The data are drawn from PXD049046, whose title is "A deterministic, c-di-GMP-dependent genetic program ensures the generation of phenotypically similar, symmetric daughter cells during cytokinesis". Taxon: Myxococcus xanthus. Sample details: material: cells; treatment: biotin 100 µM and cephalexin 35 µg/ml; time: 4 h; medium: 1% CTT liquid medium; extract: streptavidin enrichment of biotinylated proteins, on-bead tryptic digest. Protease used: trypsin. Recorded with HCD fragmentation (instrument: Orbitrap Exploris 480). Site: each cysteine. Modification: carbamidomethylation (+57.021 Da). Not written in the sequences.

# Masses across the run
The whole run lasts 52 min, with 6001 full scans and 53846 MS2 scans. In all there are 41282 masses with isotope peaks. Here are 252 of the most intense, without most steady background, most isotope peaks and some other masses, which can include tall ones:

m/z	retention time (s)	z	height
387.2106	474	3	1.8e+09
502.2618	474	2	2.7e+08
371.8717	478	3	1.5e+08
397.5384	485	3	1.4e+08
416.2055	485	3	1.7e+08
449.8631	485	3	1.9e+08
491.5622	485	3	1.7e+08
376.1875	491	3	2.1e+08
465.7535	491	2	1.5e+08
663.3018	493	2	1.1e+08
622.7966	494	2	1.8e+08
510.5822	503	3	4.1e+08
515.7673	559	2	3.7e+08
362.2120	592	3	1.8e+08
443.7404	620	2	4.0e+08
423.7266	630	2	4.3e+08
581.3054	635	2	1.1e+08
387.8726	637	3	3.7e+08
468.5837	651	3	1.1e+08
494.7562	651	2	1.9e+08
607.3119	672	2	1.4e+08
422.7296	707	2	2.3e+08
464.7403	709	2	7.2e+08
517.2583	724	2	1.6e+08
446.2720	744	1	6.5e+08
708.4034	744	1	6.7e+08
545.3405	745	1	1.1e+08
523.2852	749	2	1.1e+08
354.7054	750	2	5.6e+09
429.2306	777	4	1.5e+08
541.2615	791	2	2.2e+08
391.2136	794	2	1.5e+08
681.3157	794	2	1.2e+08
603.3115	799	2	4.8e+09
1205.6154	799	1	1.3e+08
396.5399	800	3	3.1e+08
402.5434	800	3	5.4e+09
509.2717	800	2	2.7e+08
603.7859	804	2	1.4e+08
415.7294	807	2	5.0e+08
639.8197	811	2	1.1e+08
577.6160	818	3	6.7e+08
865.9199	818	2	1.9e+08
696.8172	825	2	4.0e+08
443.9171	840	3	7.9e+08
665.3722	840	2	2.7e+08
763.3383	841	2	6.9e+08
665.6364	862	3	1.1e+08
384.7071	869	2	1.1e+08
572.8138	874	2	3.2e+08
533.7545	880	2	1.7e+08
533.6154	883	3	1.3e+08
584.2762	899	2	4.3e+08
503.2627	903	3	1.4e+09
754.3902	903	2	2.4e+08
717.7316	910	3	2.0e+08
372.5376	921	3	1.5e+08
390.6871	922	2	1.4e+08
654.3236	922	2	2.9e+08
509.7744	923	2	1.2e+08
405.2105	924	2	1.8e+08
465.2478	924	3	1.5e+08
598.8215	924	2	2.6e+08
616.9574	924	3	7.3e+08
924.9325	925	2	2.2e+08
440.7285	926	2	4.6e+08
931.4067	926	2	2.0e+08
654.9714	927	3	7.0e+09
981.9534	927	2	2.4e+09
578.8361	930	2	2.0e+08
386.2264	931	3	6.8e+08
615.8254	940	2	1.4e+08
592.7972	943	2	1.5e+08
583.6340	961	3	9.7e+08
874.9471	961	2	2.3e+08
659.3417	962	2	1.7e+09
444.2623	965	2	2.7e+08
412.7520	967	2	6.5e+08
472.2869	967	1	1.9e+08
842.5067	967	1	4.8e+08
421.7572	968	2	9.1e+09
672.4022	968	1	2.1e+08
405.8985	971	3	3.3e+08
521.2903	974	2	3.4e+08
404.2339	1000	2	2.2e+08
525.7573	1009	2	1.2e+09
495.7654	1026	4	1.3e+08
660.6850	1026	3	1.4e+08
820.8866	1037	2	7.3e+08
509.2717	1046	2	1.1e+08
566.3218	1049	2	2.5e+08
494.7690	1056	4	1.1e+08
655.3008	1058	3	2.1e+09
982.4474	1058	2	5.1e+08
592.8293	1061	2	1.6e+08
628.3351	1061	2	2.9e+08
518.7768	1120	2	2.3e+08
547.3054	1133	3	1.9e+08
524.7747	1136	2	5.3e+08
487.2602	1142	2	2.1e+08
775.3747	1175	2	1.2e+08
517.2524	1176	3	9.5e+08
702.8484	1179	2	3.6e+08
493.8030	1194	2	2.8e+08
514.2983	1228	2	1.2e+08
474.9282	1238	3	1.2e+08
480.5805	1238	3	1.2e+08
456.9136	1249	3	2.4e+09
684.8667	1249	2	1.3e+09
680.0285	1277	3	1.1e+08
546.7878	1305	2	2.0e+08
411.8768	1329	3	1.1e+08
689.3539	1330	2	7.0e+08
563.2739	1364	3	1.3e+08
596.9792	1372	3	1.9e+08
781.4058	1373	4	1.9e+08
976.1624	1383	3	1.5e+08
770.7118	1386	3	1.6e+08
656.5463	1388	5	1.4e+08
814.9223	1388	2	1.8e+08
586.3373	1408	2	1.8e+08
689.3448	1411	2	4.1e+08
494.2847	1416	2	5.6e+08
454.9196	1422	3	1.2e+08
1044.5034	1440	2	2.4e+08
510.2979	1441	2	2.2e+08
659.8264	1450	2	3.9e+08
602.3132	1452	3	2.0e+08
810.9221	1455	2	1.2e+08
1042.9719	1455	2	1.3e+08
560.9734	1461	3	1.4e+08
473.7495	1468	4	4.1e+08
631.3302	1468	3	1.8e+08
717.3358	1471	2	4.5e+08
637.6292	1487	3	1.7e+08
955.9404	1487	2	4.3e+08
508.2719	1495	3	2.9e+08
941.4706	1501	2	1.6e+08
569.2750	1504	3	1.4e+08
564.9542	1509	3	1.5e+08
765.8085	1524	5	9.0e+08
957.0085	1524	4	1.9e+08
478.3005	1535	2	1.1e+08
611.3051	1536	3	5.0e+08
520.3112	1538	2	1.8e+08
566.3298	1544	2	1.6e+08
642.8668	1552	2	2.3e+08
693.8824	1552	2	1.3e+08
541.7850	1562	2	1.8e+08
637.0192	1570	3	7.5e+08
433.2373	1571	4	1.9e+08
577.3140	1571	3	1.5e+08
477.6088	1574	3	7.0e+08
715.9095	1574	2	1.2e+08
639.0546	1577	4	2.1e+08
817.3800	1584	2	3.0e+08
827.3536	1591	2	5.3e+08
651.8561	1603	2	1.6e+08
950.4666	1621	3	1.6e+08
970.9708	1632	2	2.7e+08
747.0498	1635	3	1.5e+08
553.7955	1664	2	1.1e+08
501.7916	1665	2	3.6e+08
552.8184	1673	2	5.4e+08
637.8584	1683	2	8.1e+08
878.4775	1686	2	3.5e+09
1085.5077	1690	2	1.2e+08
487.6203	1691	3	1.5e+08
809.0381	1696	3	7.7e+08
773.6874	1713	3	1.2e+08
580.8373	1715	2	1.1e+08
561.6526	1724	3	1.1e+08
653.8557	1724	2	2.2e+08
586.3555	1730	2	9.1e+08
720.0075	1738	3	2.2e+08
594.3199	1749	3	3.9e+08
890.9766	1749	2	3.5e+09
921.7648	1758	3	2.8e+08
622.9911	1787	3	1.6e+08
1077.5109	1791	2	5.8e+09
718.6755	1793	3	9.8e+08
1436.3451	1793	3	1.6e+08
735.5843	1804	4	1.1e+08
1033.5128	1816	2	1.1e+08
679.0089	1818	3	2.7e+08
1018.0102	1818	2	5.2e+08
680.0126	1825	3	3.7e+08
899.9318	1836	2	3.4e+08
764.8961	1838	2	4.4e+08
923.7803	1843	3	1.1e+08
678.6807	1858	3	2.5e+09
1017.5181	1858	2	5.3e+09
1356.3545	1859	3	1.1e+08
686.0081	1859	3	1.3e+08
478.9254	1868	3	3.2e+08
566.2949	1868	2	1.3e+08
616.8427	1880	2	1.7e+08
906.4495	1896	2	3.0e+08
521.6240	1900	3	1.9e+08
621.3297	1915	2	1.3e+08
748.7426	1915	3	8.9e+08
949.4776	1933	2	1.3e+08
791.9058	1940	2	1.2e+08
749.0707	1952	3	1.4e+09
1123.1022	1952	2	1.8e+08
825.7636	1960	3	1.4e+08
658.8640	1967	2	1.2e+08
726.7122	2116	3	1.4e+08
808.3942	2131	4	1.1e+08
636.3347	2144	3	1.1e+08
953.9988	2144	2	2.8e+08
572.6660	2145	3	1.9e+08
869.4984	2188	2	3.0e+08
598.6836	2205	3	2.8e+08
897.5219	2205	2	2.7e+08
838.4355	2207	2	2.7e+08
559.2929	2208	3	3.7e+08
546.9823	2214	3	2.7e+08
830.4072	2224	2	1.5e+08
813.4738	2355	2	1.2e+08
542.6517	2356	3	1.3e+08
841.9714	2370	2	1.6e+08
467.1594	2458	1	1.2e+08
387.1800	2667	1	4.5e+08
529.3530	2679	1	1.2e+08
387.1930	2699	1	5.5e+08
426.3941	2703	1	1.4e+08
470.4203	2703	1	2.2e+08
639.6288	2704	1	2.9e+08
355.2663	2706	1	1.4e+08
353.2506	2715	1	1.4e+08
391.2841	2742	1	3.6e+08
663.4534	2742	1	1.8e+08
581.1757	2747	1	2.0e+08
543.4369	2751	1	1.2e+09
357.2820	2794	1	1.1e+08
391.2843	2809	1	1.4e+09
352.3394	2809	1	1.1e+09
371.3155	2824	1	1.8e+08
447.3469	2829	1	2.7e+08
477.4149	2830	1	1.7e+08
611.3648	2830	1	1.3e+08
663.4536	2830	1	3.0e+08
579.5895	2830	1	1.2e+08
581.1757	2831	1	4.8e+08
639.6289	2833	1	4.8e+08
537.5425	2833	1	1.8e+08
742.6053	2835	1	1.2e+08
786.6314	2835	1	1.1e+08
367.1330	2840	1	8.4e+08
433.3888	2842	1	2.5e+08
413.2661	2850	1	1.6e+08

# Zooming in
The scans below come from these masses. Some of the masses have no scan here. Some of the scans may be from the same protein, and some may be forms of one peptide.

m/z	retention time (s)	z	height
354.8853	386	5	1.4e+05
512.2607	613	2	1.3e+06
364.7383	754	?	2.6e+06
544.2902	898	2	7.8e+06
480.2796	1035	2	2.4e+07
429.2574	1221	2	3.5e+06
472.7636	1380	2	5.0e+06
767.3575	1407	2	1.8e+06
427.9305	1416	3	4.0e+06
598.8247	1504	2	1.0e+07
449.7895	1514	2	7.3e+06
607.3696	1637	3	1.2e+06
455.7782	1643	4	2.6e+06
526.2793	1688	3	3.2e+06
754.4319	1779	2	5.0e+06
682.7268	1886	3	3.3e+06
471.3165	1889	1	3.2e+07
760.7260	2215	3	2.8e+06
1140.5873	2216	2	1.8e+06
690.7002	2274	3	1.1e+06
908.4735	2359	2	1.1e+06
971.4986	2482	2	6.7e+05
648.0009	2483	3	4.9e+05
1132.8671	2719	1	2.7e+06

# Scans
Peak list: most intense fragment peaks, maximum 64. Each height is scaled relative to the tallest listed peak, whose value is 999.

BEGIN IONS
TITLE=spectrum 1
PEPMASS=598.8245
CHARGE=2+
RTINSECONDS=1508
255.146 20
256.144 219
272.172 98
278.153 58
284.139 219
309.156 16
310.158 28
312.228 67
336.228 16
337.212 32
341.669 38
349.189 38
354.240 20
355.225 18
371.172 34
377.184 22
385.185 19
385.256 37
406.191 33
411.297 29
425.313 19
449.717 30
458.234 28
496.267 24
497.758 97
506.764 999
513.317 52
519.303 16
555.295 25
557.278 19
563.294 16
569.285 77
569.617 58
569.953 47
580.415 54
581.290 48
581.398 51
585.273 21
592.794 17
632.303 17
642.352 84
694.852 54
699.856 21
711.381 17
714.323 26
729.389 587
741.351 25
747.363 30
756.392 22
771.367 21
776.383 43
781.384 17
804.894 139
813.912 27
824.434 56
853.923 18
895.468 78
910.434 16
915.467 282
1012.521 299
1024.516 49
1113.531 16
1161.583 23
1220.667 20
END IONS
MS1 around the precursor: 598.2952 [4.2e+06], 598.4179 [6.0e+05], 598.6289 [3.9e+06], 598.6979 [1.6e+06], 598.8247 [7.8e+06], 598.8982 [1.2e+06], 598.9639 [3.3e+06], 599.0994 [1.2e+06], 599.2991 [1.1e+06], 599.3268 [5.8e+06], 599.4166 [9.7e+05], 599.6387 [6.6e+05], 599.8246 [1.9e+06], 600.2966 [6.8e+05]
Matched peaks: 506.764 -> y8(2+), 729.389 -> y6, 1012.521 -> y8, 915.467 -> y7, 256.144 -> internal PW-CO, 284.139 -> internal PW, 272.172 -> y2, 497.758 -> y8-H2O(2+), 642.352 -> y5, 513.317 -> y4, 385.256 -> y3, 371.172 -> internal PWS, 458.234 -> y7(2+), 555.295 -> b5, 255.146 -> y2-NH3, 711.381 -> y6-H2O
Best match: ALPWSEQLPR, high
Protein: Tar1 (tar1, Q6U818)
Probable second peptide in the scan: SPGYGGLHEAGGTLFAMK/3 at m/z 598.30, with 278.153 -> y2, 349.189 -> y3, 632.303 -> b7, 824.434 -> y8, 895.468 -> y9, 1024.516 -> y10

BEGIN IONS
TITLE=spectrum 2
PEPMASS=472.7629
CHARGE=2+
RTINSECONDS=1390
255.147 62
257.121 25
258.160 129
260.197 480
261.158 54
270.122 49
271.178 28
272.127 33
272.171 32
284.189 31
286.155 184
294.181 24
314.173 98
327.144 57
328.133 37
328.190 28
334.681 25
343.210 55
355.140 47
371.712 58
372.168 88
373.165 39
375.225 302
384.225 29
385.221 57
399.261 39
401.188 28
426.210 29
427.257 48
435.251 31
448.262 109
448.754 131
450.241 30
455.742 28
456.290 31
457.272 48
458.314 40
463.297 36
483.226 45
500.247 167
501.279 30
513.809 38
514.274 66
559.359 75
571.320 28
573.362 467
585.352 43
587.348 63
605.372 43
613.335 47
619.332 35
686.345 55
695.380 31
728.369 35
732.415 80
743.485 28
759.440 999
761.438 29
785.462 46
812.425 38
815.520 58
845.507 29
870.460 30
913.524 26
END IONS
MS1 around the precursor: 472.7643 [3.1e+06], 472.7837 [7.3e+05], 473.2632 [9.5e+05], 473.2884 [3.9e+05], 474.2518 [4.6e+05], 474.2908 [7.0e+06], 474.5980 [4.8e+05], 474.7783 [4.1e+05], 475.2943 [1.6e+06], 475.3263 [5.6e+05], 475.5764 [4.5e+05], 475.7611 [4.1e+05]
Matched peaks: 759.440 -> y6, 260.197 -> y2, 573.362 -> y5, 375.225 -> y3, 286.155 -> internal WV, 500.247 -> internal WVVD, 258.160 -> internal WV-CO, 314.173 -> internal VVD, 372.168 -> b3, 371.712 -> y6-NH3(2+), 385.221 -> internal WVV, 427.257 -> internal VVDL, 355.140 -> b3-NH3, 435.251 -> y7-H2O(2+), 328.190 -> internal VDL
Best match: GQWVVDLK, fairly high
Protein: Tar1 (tar1, Q6U818)

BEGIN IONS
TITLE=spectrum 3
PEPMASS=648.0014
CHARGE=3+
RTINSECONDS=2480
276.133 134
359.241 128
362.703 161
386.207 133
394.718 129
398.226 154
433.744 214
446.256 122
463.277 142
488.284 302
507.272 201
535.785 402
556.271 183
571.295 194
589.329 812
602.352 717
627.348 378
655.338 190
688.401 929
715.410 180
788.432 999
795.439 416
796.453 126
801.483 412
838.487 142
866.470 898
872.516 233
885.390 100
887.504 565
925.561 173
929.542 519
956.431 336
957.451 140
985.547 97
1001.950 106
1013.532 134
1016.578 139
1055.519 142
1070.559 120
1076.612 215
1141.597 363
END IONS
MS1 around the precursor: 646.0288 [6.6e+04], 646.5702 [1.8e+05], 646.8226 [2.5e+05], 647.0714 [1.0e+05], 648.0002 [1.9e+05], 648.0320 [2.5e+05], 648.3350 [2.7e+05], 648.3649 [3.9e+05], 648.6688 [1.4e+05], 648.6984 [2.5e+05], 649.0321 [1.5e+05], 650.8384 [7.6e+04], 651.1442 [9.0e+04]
Matched peaks: 788.432 -> y7, 602.352 -> y6, 887.504 -> y8, 956.431 -> b9, 655.338 -> b6, 556.271 -> b5, 1055.519 -> b10, 386.207 -> y7-NH3(2+), 394.718 -> y7(2+), 446.256 -> y4, 885.390 -> b8
Best match: DLQQAVDDAVVWGVLDAK, fairly high
Protein: Tar1 (tar1, Q6U818)
Probable second peptide in the scan: RIDIEPAAFGALVTELAR/3 at m/z 648.03, with 359.241 -> y3, 488.284 -> y4, 589.329 -> y5, 627.348 -> b5, 688.401 -> y6, 795.439 -> b7, 801.483 -> y7, 866.470 -> b8, 872.516 -> y8, 929.542 -> y9, 1070.559 -> b10, 1076.612 -> y10, 1141.597 -> b11

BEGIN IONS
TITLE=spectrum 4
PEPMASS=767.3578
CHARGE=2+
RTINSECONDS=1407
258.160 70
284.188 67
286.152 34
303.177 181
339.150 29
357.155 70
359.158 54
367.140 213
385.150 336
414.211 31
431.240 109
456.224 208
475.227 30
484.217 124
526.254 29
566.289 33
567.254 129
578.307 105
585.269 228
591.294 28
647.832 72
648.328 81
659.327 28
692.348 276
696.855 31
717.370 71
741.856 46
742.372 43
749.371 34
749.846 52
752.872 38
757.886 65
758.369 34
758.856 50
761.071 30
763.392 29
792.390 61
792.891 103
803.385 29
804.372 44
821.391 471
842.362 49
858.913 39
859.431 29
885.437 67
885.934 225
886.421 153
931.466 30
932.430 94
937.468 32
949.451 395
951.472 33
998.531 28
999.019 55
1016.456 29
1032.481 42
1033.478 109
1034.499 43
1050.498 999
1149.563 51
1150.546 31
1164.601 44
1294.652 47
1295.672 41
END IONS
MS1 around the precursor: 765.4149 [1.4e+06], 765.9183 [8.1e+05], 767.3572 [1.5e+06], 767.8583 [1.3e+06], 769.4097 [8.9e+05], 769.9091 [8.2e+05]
Matched peaks: 1050.498 -> y9, 821.391 -> y7, 949.451 -> y8, 385.150 -> b3, 692.348 -> y6, 585.269 -> b5, 367.140 -> b3-H2O, 456.224 -> a4, 303.177 -> y3, 567.254 -> b5-H2O, 484.217 -> b4, 431.240 -> y4, 1033.478 -> y9-NH3, 578.307 -> y5, 932.430 -> y8-NH3, 357.155 -> a3, 359.158 -> internal TQE, 1149.563 -> y10, 758.856 -> prec-NH3(2+), 842.362 -> b7, 804.372 -> y7-NH3, 1032.481 -> y9-H2O, 286.152 -> y3-NH3, 566.289 -> y10-H2O(2+), 414.211 -> y4-NH3, 475.227 -> y8(2+), 803.385 -> y7-H2O, 659.327 -> y11-H2O(2+)
Best match: (-17.03)-QSWVTQENFQGAR, high
Protein: Tar1 (tar1, Q6U818)

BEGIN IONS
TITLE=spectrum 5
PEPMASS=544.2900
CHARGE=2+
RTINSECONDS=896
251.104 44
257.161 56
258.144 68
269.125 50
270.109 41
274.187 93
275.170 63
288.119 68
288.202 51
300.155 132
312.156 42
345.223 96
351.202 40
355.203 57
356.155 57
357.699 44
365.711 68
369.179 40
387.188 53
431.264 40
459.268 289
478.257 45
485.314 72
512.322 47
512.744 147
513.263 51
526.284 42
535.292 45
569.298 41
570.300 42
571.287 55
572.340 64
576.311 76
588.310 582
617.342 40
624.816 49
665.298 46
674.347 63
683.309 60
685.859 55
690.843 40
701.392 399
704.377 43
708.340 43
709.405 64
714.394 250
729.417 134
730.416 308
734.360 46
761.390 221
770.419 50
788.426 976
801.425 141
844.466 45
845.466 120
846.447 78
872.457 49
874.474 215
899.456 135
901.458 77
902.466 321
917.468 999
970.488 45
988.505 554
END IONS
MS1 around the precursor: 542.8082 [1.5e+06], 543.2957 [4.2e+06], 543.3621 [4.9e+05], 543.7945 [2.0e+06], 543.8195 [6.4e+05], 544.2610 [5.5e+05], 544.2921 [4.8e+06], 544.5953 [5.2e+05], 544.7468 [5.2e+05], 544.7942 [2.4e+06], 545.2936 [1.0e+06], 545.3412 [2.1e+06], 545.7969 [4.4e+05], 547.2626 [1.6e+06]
Matched peaks: 917.468 -> y8, 788.426 -> y7, 588.310 -> y5, 988.505 -> y9, 701.392 -> y6, 459.268 -> y4, 899.456 -> y8-H2O, 300.155 -> b3, 345.223 -> y3, 274.187 -> y2, 288.119 -> internal AES, 257.161 -> y2-NH3, 571.287 -> y5-NH3, 387.188 -> b4, 770.419 -> y7-H2O, 970.488 -> y9-H2O, 570.300 -> y5-H2O, 270.109 -> internal AES-H2O, 369.179 -> b4-H2O, 351.202 -> y6(2+)
Best match: VAESLENAVR, high
Protein: Tar1 (tar1, Q6U818)
Probable second peptide in the scan: GGTASPWGVQK/2 at m/z 544.28, with 275.170 -> y2, 431.264 -> y4, 617.342 -> y5, 714.394 -> y6, 801.425 -> y7, 872.457 -> y8

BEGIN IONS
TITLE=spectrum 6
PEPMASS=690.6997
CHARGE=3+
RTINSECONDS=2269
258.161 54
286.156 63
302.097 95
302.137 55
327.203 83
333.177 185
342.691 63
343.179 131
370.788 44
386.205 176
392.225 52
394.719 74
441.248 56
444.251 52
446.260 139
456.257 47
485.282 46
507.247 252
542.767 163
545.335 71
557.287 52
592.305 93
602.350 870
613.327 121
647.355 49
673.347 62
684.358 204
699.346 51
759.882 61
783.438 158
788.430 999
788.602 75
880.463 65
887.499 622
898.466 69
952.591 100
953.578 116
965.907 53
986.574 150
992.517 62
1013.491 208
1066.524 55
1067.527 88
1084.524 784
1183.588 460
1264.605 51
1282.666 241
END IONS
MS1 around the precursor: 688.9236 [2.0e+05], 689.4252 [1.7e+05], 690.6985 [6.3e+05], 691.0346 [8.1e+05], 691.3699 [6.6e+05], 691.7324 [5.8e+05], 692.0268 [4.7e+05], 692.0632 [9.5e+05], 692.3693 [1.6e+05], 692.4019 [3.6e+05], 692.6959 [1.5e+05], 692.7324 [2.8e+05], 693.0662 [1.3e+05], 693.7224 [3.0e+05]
Compared with scan 3, this peptide measures about 128.09 Da heavier. Shared peaks include scan 3's y4, y6, y7, y7(2+) and y8. Shifted by that mass: scan 3's b5 to 684.358 (b6 here), b6 to 783.438 (b7 here), b8 to 1013.491 (b9 here), b9 to 1084.524 (b10 here), b10 to 1183.588 (b11 here).
Matched peaks: 788.430 -> y7, 602.350 -> y6, 1084.524 -> b10, 887.499 -> y8, 1183.588 -> b11, 507.247 -> b9(2+), 1282.666 -> b12, 1013.491 -> b9, 684.358 -> b6, 333.177 -> y3, 386.205 -> y7-NH3(2+), 542.767 -> b10(2+), 783.438 -> b7, 986.574 -> y9, 446.260 -> y4, 343.179 -> internal VWG, 613.327 -> b5, 302.097 -> internal DDA, 592.305 -> b11(2+), 394.719 -> y7(2+), 545.335 -> y5, 898.466 -> b8, 880.463 -> b8-H2O, 286.156 -> internal VW, 342.691 -> b6(2+), 441.248 -> internal LQQA, 1066.524 -> b10-H2O, 258.161 -> internal VW-CO, 444.251 -> y8(2+), 392.225 -> b7(2+), 456.257 -> internal AVVW, 485.282 -> y9-NH3(2+)
Best match: KDLQQAVDDAVVWGVLDAK, high
Protein: Tar1 (tar1, Q6U818)

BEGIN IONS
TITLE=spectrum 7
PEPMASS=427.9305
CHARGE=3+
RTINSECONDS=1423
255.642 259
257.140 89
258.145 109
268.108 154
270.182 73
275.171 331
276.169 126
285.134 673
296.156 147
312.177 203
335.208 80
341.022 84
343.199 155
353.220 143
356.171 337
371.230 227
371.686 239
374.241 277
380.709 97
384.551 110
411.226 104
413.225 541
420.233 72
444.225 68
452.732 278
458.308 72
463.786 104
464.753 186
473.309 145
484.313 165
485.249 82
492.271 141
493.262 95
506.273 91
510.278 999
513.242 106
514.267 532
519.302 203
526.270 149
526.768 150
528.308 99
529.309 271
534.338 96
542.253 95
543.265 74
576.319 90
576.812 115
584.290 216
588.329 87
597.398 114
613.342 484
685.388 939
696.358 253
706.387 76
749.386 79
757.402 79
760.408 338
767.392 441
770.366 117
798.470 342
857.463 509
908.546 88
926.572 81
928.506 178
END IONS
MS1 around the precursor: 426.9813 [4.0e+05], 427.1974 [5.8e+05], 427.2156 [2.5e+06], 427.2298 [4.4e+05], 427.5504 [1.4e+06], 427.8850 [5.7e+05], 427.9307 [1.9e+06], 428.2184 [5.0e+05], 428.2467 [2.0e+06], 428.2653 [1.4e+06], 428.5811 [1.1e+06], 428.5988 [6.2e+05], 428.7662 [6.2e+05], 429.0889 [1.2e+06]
Matched peaks: 685.388 -> y7, 798.470 -> y8, 275.171 -> y3, 374.241 -> y4, 371.230 -> internal LEK, 519.302 -> y10-H2O(2+), 484.313 -> b4, 343.199 -> y7(2+), 473.309 -> y5, 353.220 -> internal LEK-H2O, 597.398 -> b5, 258.145 -> y3-NH3, 463.786 -> y9(2+), 411.226 -> internal PDVV, 528.308 -> y10(2+), 908.546 -> b8, 588.329 -> y6, 926.572 -> y9, 270.182 -> internal VVA
Best match: LLEKLPDVVAGK, high
Protein: Tar1 (tar1, Q6U818)
Probable second peptide in the scan: DIFHAWPTHR/3 at m/z 427.22, with 312.177 -> y2, 413.225 -> y3, 510.278 -> y4, 696.358 -> y5, 767.392 -> y6, 770.366 -> b6

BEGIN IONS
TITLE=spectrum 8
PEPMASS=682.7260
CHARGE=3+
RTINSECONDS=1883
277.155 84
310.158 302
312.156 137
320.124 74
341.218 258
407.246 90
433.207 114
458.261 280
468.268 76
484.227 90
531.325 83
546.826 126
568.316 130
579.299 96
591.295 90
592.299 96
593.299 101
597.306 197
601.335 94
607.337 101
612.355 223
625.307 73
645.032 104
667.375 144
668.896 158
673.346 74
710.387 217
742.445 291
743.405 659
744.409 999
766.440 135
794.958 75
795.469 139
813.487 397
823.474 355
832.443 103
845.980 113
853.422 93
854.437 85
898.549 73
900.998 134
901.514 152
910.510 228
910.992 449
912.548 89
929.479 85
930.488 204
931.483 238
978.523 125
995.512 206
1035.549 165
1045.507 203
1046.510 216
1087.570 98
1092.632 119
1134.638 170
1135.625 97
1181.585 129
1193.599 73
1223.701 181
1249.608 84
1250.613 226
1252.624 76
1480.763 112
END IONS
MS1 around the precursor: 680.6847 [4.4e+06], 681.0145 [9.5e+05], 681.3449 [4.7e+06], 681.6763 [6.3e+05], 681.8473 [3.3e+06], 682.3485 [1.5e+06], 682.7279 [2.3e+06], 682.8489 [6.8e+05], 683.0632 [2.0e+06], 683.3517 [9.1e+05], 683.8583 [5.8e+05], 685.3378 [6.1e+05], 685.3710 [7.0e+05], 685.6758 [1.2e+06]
Matched peaks: 813.487 -> y8, 823.474 -> b5, 742.445 -> y7, 458.261 -> y4, 910.510 -> y15(2+), 612.355 -> y12(2+), 710.387 -> b4, 597.306 -> internal LEK(+226.08), 1223.701 -> y12, 1134.638 -> b8, 1035.549 -> b7, 668.896 -> y13(2+), 795.469 -> y8-H2O, 312.156 -> internal PDV, 900.998 -> b15(2+), 845.980 -> y14(2+), 645.032 -> y16(3+), 607.337 -> y15(3+), 579.299 -> internal LEK(+226.08)-H2O, 407.246 -> y8(2+), 912.548 -> y9, 794.958 -> b13(2+)
Best match: LLEK(+226.08)LPDVVAGKVPDVK, fairly high
Protein: Tar1 (tar1, Q6U818)

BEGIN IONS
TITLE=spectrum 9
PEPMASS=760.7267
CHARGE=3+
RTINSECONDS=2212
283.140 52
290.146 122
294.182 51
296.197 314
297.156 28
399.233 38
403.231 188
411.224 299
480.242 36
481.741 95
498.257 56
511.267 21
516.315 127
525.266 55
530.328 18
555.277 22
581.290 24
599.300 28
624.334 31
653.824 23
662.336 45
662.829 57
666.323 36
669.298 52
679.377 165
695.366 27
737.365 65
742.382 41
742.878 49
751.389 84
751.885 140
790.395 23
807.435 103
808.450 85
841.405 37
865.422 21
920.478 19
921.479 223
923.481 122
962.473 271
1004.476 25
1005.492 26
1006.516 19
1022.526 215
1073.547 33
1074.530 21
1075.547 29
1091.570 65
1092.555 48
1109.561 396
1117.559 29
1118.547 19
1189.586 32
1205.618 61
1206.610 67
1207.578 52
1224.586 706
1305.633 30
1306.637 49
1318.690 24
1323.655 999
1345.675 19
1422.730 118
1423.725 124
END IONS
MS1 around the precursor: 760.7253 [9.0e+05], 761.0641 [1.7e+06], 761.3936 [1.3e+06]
Matched peaks: 962.473 -> y8, 923.481 -> b9, 481.741 -> y8(2+), 808.450 -> b8, 737.365 -> y6, 1091.570 -> b11, 1205.618 -> b12, 294.182 -> y2, 480.242 -> y4, 666.323 -> y5, 1073.547 -> b11-H2O, 1189.586 -> y10, 624.334 -> b6, 1075.547 -> y9, 1318.690 -> b13, 865.422 -> y7, 1074.530 -> b11-NH3
Best match: LGIDPQLADPANLPQAWADFK, high
Protein: Tar1 (tar1, Q6U818)

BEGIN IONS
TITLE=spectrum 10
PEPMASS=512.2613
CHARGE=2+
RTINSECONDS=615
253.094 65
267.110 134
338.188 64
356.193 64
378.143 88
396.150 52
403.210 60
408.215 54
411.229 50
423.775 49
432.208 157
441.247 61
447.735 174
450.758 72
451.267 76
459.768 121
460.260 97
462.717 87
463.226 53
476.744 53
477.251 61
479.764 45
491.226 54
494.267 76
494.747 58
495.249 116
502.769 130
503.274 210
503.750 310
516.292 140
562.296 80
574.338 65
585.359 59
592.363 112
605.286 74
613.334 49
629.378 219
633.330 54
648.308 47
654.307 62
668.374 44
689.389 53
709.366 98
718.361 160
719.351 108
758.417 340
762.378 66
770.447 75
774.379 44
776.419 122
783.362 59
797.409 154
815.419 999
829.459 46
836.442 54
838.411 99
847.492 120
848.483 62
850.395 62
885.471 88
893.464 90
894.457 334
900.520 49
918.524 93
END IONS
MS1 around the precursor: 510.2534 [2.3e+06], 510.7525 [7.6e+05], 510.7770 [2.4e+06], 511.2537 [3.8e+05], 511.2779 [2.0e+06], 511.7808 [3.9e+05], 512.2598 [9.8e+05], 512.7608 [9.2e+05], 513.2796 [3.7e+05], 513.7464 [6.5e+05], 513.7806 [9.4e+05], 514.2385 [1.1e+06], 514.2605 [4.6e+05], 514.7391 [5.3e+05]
Matched peaks: 815.419 -> y7, 503.750 -> prec-NH3(2+), 718.361 -> b7, 605.286 -> y5, 408.215 -> y7(2+), 476.744 -> y8(2+)
Best match: AHPLGQNMR, fairly high
Protein: Tar1 (tar1, Q6U818)

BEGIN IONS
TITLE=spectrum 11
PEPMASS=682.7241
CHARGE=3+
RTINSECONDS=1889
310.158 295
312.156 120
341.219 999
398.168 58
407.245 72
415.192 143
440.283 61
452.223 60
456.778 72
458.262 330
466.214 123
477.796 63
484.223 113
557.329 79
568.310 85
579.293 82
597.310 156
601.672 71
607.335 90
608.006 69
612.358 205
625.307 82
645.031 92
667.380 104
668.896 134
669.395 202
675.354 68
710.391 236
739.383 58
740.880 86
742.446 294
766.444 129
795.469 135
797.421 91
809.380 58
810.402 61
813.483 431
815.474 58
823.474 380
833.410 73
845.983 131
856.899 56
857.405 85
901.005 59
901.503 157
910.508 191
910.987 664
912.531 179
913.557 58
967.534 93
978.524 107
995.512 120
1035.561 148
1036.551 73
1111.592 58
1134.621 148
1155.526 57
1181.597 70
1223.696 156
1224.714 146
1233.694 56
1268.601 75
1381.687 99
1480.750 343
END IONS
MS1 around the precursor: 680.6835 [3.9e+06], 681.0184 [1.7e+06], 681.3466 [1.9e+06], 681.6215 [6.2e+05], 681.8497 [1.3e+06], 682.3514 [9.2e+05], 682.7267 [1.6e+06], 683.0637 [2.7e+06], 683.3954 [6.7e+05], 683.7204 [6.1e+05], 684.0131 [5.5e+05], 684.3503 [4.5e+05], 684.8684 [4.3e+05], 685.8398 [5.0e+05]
Same precursor as scan 8 and at about the same time. The peaks in common include that scan's y8(2+), y12, y12(2+), y13(2+), y14(2+), y15(2+), y15(3+) and y16(3+).
Matched peaks: 813.483 -> y8, 823.474 -> b5, 458.262 -> y4, 742.446 -> y7, 710.391 -> b4, 612.358 -> y12(2+), 669.395 -> y13(2+) isotope, 910.508 -> y15(2+), 901.503 -> y15-H2O(2+), 1223.696 -> y12, 597.310 -> internal LEK(+226.08), 1035.561 -> b7, 1134.621 -> b8, 795.469 -> y8-H2O, 668.896 -> y13(2+), 845.983 -> y14(2+), 312.156 -> internal PDV, 645.031 -> y16(3+), 607.335 -> y15(3+), 579.293 -> internal LEK(+226.08)-H2O, 557.329 -> y5, 456.778 -> y9(2+), 407.245 -> y8(2+), 901.005 -> b15(2+), 1233.694 -> b9
Best match: LLEK(+226.08)LPDVVAGKVPDVK, fairly high
Protein: Tar1 (tar1, Q6U818)

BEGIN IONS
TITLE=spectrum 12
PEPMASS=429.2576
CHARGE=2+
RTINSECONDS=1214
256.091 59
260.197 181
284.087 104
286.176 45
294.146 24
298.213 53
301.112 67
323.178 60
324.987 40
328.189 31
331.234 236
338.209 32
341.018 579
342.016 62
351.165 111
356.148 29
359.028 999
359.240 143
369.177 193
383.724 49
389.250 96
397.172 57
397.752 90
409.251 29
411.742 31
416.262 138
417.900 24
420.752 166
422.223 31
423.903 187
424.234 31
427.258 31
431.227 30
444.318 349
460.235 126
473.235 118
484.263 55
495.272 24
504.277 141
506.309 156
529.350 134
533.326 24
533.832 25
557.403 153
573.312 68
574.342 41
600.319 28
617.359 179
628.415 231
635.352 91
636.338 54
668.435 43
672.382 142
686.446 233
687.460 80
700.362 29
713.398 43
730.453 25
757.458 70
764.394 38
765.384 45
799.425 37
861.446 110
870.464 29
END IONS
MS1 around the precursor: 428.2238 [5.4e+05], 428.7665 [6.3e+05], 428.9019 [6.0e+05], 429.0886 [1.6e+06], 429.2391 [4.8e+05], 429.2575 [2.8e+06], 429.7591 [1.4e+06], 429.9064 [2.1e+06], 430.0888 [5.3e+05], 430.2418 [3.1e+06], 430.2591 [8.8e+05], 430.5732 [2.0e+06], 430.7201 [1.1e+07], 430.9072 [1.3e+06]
Matched peaks: 444.318 -> y4, 331.234 -> y3, 686.446 -> y6, 260.197 -> y2, 557.403 -> y5, 284.087 -> b3-NH3, 301.112 -> b3, 397.172 -> b4-NH3, 298.213 -> internal LLA, 668.435 -> y6-H2O, 427.258 -> internal ELLA
Best match: GNELLALK, high
Protein: Tar1 (tar1, Q6U818)
Probable second peptide in the scan: QGLKPEEFIAR/3 at m/z 429.91, with 359.240 -> y3, 506.309 -> y4, 635.352 -> y5, 764.394 -> y6, 861.446 -> y7

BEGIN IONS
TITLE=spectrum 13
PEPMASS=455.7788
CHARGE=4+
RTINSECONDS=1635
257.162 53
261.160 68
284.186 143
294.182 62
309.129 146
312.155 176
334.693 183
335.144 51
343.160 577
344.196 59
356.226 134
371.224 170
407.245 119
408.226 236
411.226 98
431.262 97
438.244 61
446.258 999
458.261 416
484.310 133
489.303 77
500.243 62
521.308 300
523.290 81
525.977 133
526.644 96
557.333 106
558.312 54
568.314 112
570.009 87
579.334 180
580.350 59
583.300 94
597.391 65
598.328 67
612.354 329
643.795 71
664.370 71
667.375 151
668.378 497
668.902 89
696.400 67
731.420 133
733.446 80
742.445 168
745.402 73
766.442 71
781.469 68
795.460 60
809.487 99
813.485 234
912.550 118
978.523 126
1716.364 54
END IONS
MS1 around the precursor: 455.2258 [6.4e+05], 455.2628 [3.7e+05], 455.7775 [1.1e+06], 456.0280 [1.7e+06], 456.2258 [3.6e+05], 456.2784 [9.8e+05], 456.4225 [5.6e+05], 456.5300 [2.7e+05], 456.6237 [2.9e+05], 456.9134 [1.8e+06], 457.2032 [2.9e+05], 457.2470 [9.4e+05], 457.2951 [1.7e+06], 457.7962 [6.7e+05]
Against scan 11, this peptide measures about 226.06 Da lighter. Recurring here: scan 11's y4, y5, y7, y8, y8(2+), y12(2+) and y13(2+). Shifted by that mass: scan 11's b7 to 809.487.
Matched peaks: 446.258 -> y13(3+), 458.261 -> y4, 612.354 -> y12(2+), 813.485 -> y8, 312.155 -> internal PDV, 742.445 -> y7, 356.226 -> internal VAGK, 484.310 -> b4, 407.245 -> y8(2+), 912.550 -> y9, 557.333 -> y5, 809.487 -> b7, 411.226 -> internal PDVV, 668.902 -> y13(2+), 597.391 -> b5, 795.460 -> y8-H2O, 257.162 -> internal AGK
Best match: LLEKLPDVVAGKVPDVK, high
Protein: Tar1 (tar1, Q6U818)

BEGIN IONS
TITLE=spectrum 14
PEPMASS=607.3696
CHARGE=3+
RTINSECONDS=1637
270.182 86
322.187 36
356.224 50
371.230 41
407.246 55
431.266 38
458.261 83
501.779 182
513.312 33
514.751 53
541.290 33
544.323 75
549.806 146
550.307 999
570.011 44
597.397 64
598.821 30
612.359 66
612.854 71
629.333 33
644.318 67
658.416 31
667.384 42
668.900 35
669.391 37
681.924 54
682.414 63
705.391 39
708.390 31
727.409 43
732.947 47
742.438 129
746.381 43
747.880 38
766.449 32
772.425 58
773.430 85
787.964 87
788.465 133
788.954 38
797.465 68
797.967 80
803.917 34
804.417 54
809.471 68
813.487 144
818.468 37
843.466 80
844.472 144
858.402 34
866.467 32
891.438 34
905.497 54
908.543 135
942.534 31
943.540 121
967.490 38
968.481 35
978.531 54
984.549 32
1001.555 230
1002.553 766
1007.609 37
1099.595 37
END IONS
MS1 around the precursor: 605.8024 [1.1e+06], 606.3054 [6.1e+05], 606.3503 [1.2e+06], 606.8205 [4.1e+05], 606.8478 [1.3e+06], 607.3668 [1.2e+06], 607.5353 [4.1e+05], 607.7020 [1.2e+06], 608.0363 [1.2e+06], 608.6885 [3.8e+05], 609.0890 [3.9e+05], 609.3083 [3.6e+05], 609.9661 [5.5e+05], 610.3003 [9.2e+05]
The same neutral mass as scan 13, at another charge and at about the same time. Shared peaks include scan 13's b5, b7, y4, y7, y8, y8(2+), y12(2+) and y13(2+).
Matched peaks: 813.487 -> y8, 908.543 -> b8, 788.465 -> y15-H2O(2+), 742.438 -> y7, 787.964 -> b15(2+), 270.182 -> internal VVA, 458.261 -> y4, 797.967 -> y15(2+) isotope, 797.465 -> y15(2+), 809.471 -> b7, 612.359 -> y12(2+), 597.397 -> b5, 407.246 -> y8(2+), 681.924 -> b13(2+), 356.224 -> b3, 732.947 -> y14(2+), 371.230 -> internal LEK, 788.954 -> y15-NH3(2+), 1007.609 -> b9, 668.900 -> y13(2+)
Best match: LLEKLPDVVAGKVPDVK, high
Protein: Tar1 (tar1, Q6U818)

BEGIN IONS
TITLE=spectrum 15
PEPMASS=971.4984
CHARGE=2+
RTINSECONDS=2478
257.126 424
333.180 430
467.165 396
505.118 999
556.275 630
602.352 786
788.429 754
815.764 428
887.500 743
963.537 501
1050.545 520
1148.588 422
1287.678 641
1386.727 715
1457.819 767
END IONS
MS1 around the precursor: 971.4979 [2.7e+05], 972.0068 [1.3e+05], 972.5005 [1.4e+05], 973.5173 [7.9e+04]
The same neutral mass as scan 3, at another charge and at about the same time. The peaks in common include scan 3's b5, y6, y7 and y8.
Matched peaks: 602.352 -> y6, 788.429 -> y7, 887.500 -> y8, 1386.727 -> y13, 556.275 -> b5, 333.180 -> y3, 257.126 -> internal QQ
Best match: DLQQAVDDAVVWGVLDAK, fairly high
Protein: Tar1 (tar1, Q6U818)

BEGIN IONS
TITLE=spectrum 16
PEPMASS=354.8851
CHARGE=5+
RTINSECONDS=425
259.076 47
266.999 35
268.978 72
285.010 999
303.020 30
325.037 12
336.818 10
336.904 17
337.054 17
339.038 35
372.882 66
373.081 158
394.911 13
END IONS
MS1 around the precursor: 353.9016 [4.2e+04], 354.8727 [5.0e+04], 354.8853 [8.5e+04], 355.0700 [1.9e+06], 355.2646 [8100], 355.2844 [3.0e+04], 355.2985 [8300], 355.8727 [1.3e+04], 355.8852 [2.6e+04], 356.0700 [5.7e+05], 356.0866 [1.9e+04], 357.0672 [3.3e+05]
Matched peaks: -
Best match: no reliable match

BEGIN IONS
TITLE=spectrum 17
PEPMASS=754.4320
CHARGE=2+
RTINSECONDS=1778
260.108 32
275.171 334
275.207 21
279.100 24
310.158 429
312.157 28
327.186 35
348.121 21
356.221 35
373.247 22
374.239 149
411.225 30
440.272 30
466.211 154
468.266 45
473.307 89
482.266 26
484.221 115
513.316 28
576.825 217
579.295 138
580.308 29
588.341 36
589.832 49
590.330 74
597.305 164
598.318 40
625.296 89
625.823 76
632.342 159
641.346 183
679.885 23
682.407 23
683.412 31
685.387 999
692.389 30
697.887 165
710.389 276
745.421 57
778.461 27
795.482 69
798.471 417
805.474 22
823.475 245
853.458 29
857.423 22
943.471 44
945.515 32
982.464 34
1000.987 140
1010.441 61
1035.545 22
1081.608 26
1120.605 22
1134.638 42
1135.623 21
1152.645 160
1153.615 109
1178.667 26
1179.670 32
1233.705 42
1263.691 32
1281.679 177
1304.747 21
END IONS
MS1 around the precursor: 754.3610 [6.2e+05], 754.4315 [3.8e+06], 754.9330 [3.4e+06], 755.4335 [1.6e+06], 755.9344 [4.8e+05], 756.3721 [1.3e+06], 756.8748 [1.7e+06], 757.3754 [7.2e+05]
Compared with scan 7, this peptide measures about 226.08 Da heavier. The peaks in common include scan 7's y3, y4, y5, y6, y7 and y8. Shifted by that mass, divided by the ion's charge: scan 7's b4 to 710.389, b5 to 823.475, y9 to 1152.645, y9(2+) to 576.825, y10(2+) to 641.346.
Matched peaks: 685.387 -> y7, 798.471 -> y8, 275.171 -> y3, 710.389 -> b4, 823.475 -> b5, 576.825 -> y9(2+), 641.346 -> y10(2+), 1281.679 -> y10, 697.887 -> y11(2+), 597.305 -> internal LEK(+226.08), 1152.645 -> y9, 632.342 -> y10-H2O(2+), 466.211 -> internal EK(+226.08)-H2O, 374.239 -> y4, 579.295 -> internal LEK(+226.08)-H2O, 484.221 -> internal EK(+226.08), 473.307 -> y5, 795.482 -> a5, 745.421 -> prec-H2O(2+), 468.266 -> internal K(+226.08)L, 588.341 -> y6, 356.221 -> b3, 411.225 -> internal PDVV, 440.272 -> internal K(+226.08)L-CO, 312.157 -> internal PDV, 1035.545 -> b7, 1135.623 -> y9-NH3
Best match: LLEK(+226.08)LPDVVAGK, fairly high
Protein: Tar1 (tar1, Q6U818)

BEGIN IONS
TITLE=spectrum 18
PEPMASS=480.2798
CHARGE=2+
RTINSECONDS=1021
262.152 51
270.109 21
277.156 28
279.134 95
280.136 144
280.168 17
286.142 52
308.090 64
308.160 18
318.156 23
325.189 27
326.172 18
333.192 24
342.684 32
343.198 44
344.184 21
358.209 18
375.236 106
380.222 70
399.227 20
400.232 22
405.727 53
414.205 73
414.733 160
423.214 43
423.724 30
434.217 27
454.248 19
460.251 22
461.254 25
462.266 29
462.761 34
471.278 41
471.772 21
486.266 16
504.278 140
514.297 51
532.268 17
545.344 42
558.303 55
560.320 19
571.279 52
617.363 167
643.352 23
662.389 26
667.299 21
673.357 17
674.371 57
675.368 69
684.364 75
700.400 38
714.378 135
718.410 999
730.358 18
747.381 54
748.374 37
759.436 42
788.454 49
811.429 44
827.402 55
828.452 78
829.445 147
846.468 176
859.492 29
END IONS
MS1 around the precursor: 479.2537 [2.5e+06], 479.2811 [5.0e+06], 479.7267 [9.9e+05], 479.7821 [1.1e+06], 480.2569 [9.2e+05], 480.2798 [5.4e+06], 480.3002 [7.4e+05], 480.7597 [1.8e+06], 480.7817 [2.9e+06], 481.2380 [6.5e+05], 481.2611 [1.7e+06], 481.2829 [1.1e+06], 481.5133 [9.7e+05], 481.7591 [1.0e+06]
Matched peaks: 718.410 -> y6, 846.468 -> y7, 617.363 -> y5, 414.733 -> y7-H2O(2+), 829.445 -> y7-NH3, 504.278 -> y4, 375.236 -> y3, 828.452 -> y7-H2O, 262.152 -> y2, 343.198 -> b3, 471.278 -> prec-H2O(2+), 700.400 -> y6-H2O, 325.189 -> b3-H2O, 471.772 -> prec-NH3(2+), 344.184 -> internal TLE, 326.172 -> b3-NH3, 358.209 -> y3-NH3, 486.266 -> y4-H2O
Best match: IQTLELSR, high
Protein: Tar1 (tar1, Q6U818)

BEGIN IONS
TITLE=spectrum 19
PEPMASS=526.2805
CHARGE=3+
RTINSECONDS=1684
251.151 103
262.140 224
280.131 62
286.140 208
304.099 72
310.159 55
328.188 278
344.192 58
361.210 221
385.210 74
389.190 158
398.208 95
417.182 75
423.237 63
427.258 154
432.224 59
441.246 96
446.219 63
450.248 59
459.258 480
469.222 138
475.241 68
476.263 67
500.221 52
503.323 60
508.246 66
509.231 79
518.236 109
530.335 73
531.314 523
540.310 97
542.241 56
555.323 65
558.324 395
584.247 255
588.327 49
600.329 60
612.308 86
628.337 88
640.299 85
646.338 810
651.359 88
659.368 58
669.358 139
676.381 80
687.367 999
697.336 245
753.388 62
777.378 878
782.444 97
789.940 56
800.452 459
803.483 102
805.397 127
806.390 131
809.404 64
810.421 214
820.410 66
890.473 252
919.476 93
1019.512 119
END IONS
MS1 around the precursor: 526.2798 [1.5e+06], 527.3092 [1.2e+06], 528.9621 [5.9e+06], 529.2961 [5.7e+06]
Matched peaks: 687.367 -> b7, 777.378 -> y7, 646.338 -> y6, 531.314 -> y5, 459.258 -> b5, 800.452 -> b8, 558.324 -> b6, 328.188 -> internal LVD, 890.473 -> y8, 262.140 -> y2, 361.210 -> y3, 286.140 -> internal DGL, 389.190 -> y7(2+), 669.358 -> b7-H2O, 1019.512 -> y9, 540.310 -> b6-H2O, 782.444 -> b8-H2O, 441.246 -> b5-H2O, 628.337 -> y6-H2O, 417.182 -> internal IMDG, 385.210 -> internal DGLV, 304.099 -> internal MDG, 344.192 -> b7(2+)
Best match: KGTTAVEIMDGLVDK, high
Protein: Tar1 (tar1, Q6U818)
Probable second peptide in the scan: ELLLDMYR/2 at m/z 526.78, with 469.222 -> y3, 584.247 -> y4, 697.336 -> y5, 810.421 -> y6

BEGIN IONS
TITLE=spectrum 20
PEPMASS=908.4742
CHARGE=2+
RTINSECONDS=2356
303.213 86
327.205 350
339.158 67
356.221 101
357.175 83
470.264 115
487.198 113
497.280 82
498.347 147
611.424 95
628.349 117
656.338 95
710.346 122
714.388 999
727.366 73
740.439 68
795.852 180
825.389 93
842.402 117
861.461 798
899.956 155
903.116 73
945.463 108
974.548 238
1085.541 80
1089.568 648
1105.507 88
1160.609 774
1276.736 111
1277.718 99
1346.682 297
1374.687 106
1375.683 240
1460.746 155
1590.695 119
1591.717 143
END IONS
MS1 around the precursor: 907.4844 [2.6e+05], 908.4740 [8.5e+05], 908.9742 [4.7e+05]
Matched peaks: 714.388 -> y6, 861.461 -> y7, 1160.609 -> y10, 1089.568 -> y9, 1346.682 -> y11, 974.548 -> y8, 899.956 -> prec-NH3(2+), 1460.746 -> y12, 710.346 -> b6-NH3, 628.349 -> a5, 842.402 -> b7, 470.264 -> b4, 487.198 -> internal NWAD, 356.221 -> b3, 656.338 -> b5, 825.389 -> b7-NH3, 357.175 -> internal ELN, 1085.541 -> b9-NH3, 727.366 -> b6
Best match: LELNWADIFPTNLNR, high
Protein: Tar1 (tar1, Q6U818)

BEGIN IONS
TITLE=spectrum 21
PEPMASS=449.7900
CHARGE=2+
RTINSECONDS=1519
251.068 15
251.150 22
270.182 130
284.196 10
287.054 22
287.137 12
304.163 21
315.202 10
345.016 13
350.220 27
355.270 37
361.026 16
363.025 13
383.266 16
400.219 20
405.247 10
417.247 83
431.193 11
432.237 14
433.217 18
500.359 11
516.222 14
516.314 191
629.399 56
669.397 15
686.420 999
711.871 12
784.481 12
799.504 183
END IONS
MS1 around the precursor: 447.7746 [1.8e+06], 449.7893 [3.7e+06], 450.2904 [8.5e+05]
Matched peaks: 686.420 -> y6, 516.314 -> y4, 799.504 -> y7, 270.182 -> b3, 417.247 -> y3, 629.399 -> y5, 355.270 -> a4, 304.163 -> y2, 400.219 -> y3-NH3, 383.266 -> b4, 669.397 -> y6-NH3, 287.137 -> y2-NH3, 284.196 -> internal LGL, 315.202 -> y5(2+)
Best match: VLGLVLER, high
Protein: Tar1 (tar1, Q6U818)

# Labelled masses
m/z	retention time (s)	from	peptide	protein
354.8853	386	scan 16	unknown	-
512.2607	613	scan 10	AHPLGQNMR	tar1
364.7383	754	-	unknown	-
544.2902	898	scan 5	VAESLENAVR	tar1
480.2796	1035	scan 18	IQTLELSR	tar1
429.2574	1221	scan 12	GNELLALK	tar1
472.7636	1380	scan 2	GQWVVDLK	tar1
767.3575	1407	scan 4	(-17.03)-QSWVTQENFQGAR	tar1
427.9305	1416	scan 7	LLEKLPDVVAGK	tar1
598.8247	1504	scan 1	ALPWSEQLPR	tar1
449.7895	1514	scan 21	VLGLVLER	tar1
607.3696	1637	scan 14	LLEKLPDVVAGKVPDVK	tar1
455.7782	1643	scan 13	LLEKLPDVVAGKVPDVK	tar1
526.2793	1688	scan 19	KGTTAVEIMDGLVDK	tar1
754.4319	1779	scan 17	LLEK(+226.08)LPDVVAGK	tar1
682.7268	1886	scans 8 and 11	LLEK(+226.08)LPDVVAGKVPDVK	tar1
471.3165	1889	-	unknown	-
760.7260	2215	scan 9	LGIDPQLADPANLPQAWADFK	tar1
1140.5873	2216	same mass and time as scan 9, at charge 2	LGIDPQLADPANLPQAWADFK	tar1
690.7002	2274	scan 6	KDLQQAVDDAVVWGVLDAK	tar1
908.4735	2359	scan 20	LELNWADIFPTNLNR	tar1
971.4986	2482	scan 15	DLQQAVDDAVVWGVLDAK	tar1
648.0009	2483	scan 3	DLQQAVDDAVVWGVLDAK	tar1
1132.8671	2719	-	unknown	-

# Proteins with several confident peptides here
- Scans 1, 2, 3, 4, 5, 6, 7, 8, 9, 10, 11, 12, 13, 14, 15, 17, 18, 19, 20 and 21: 15 peptides of Tar1 (tar1, Q6U818). These scans cover residues 7-23, 141-149, 188-202, 208-215, 296-310, 323-351, 354-363, 459-471, 490-497, 530-548, 586-593 and 601-610 of its 785 residues.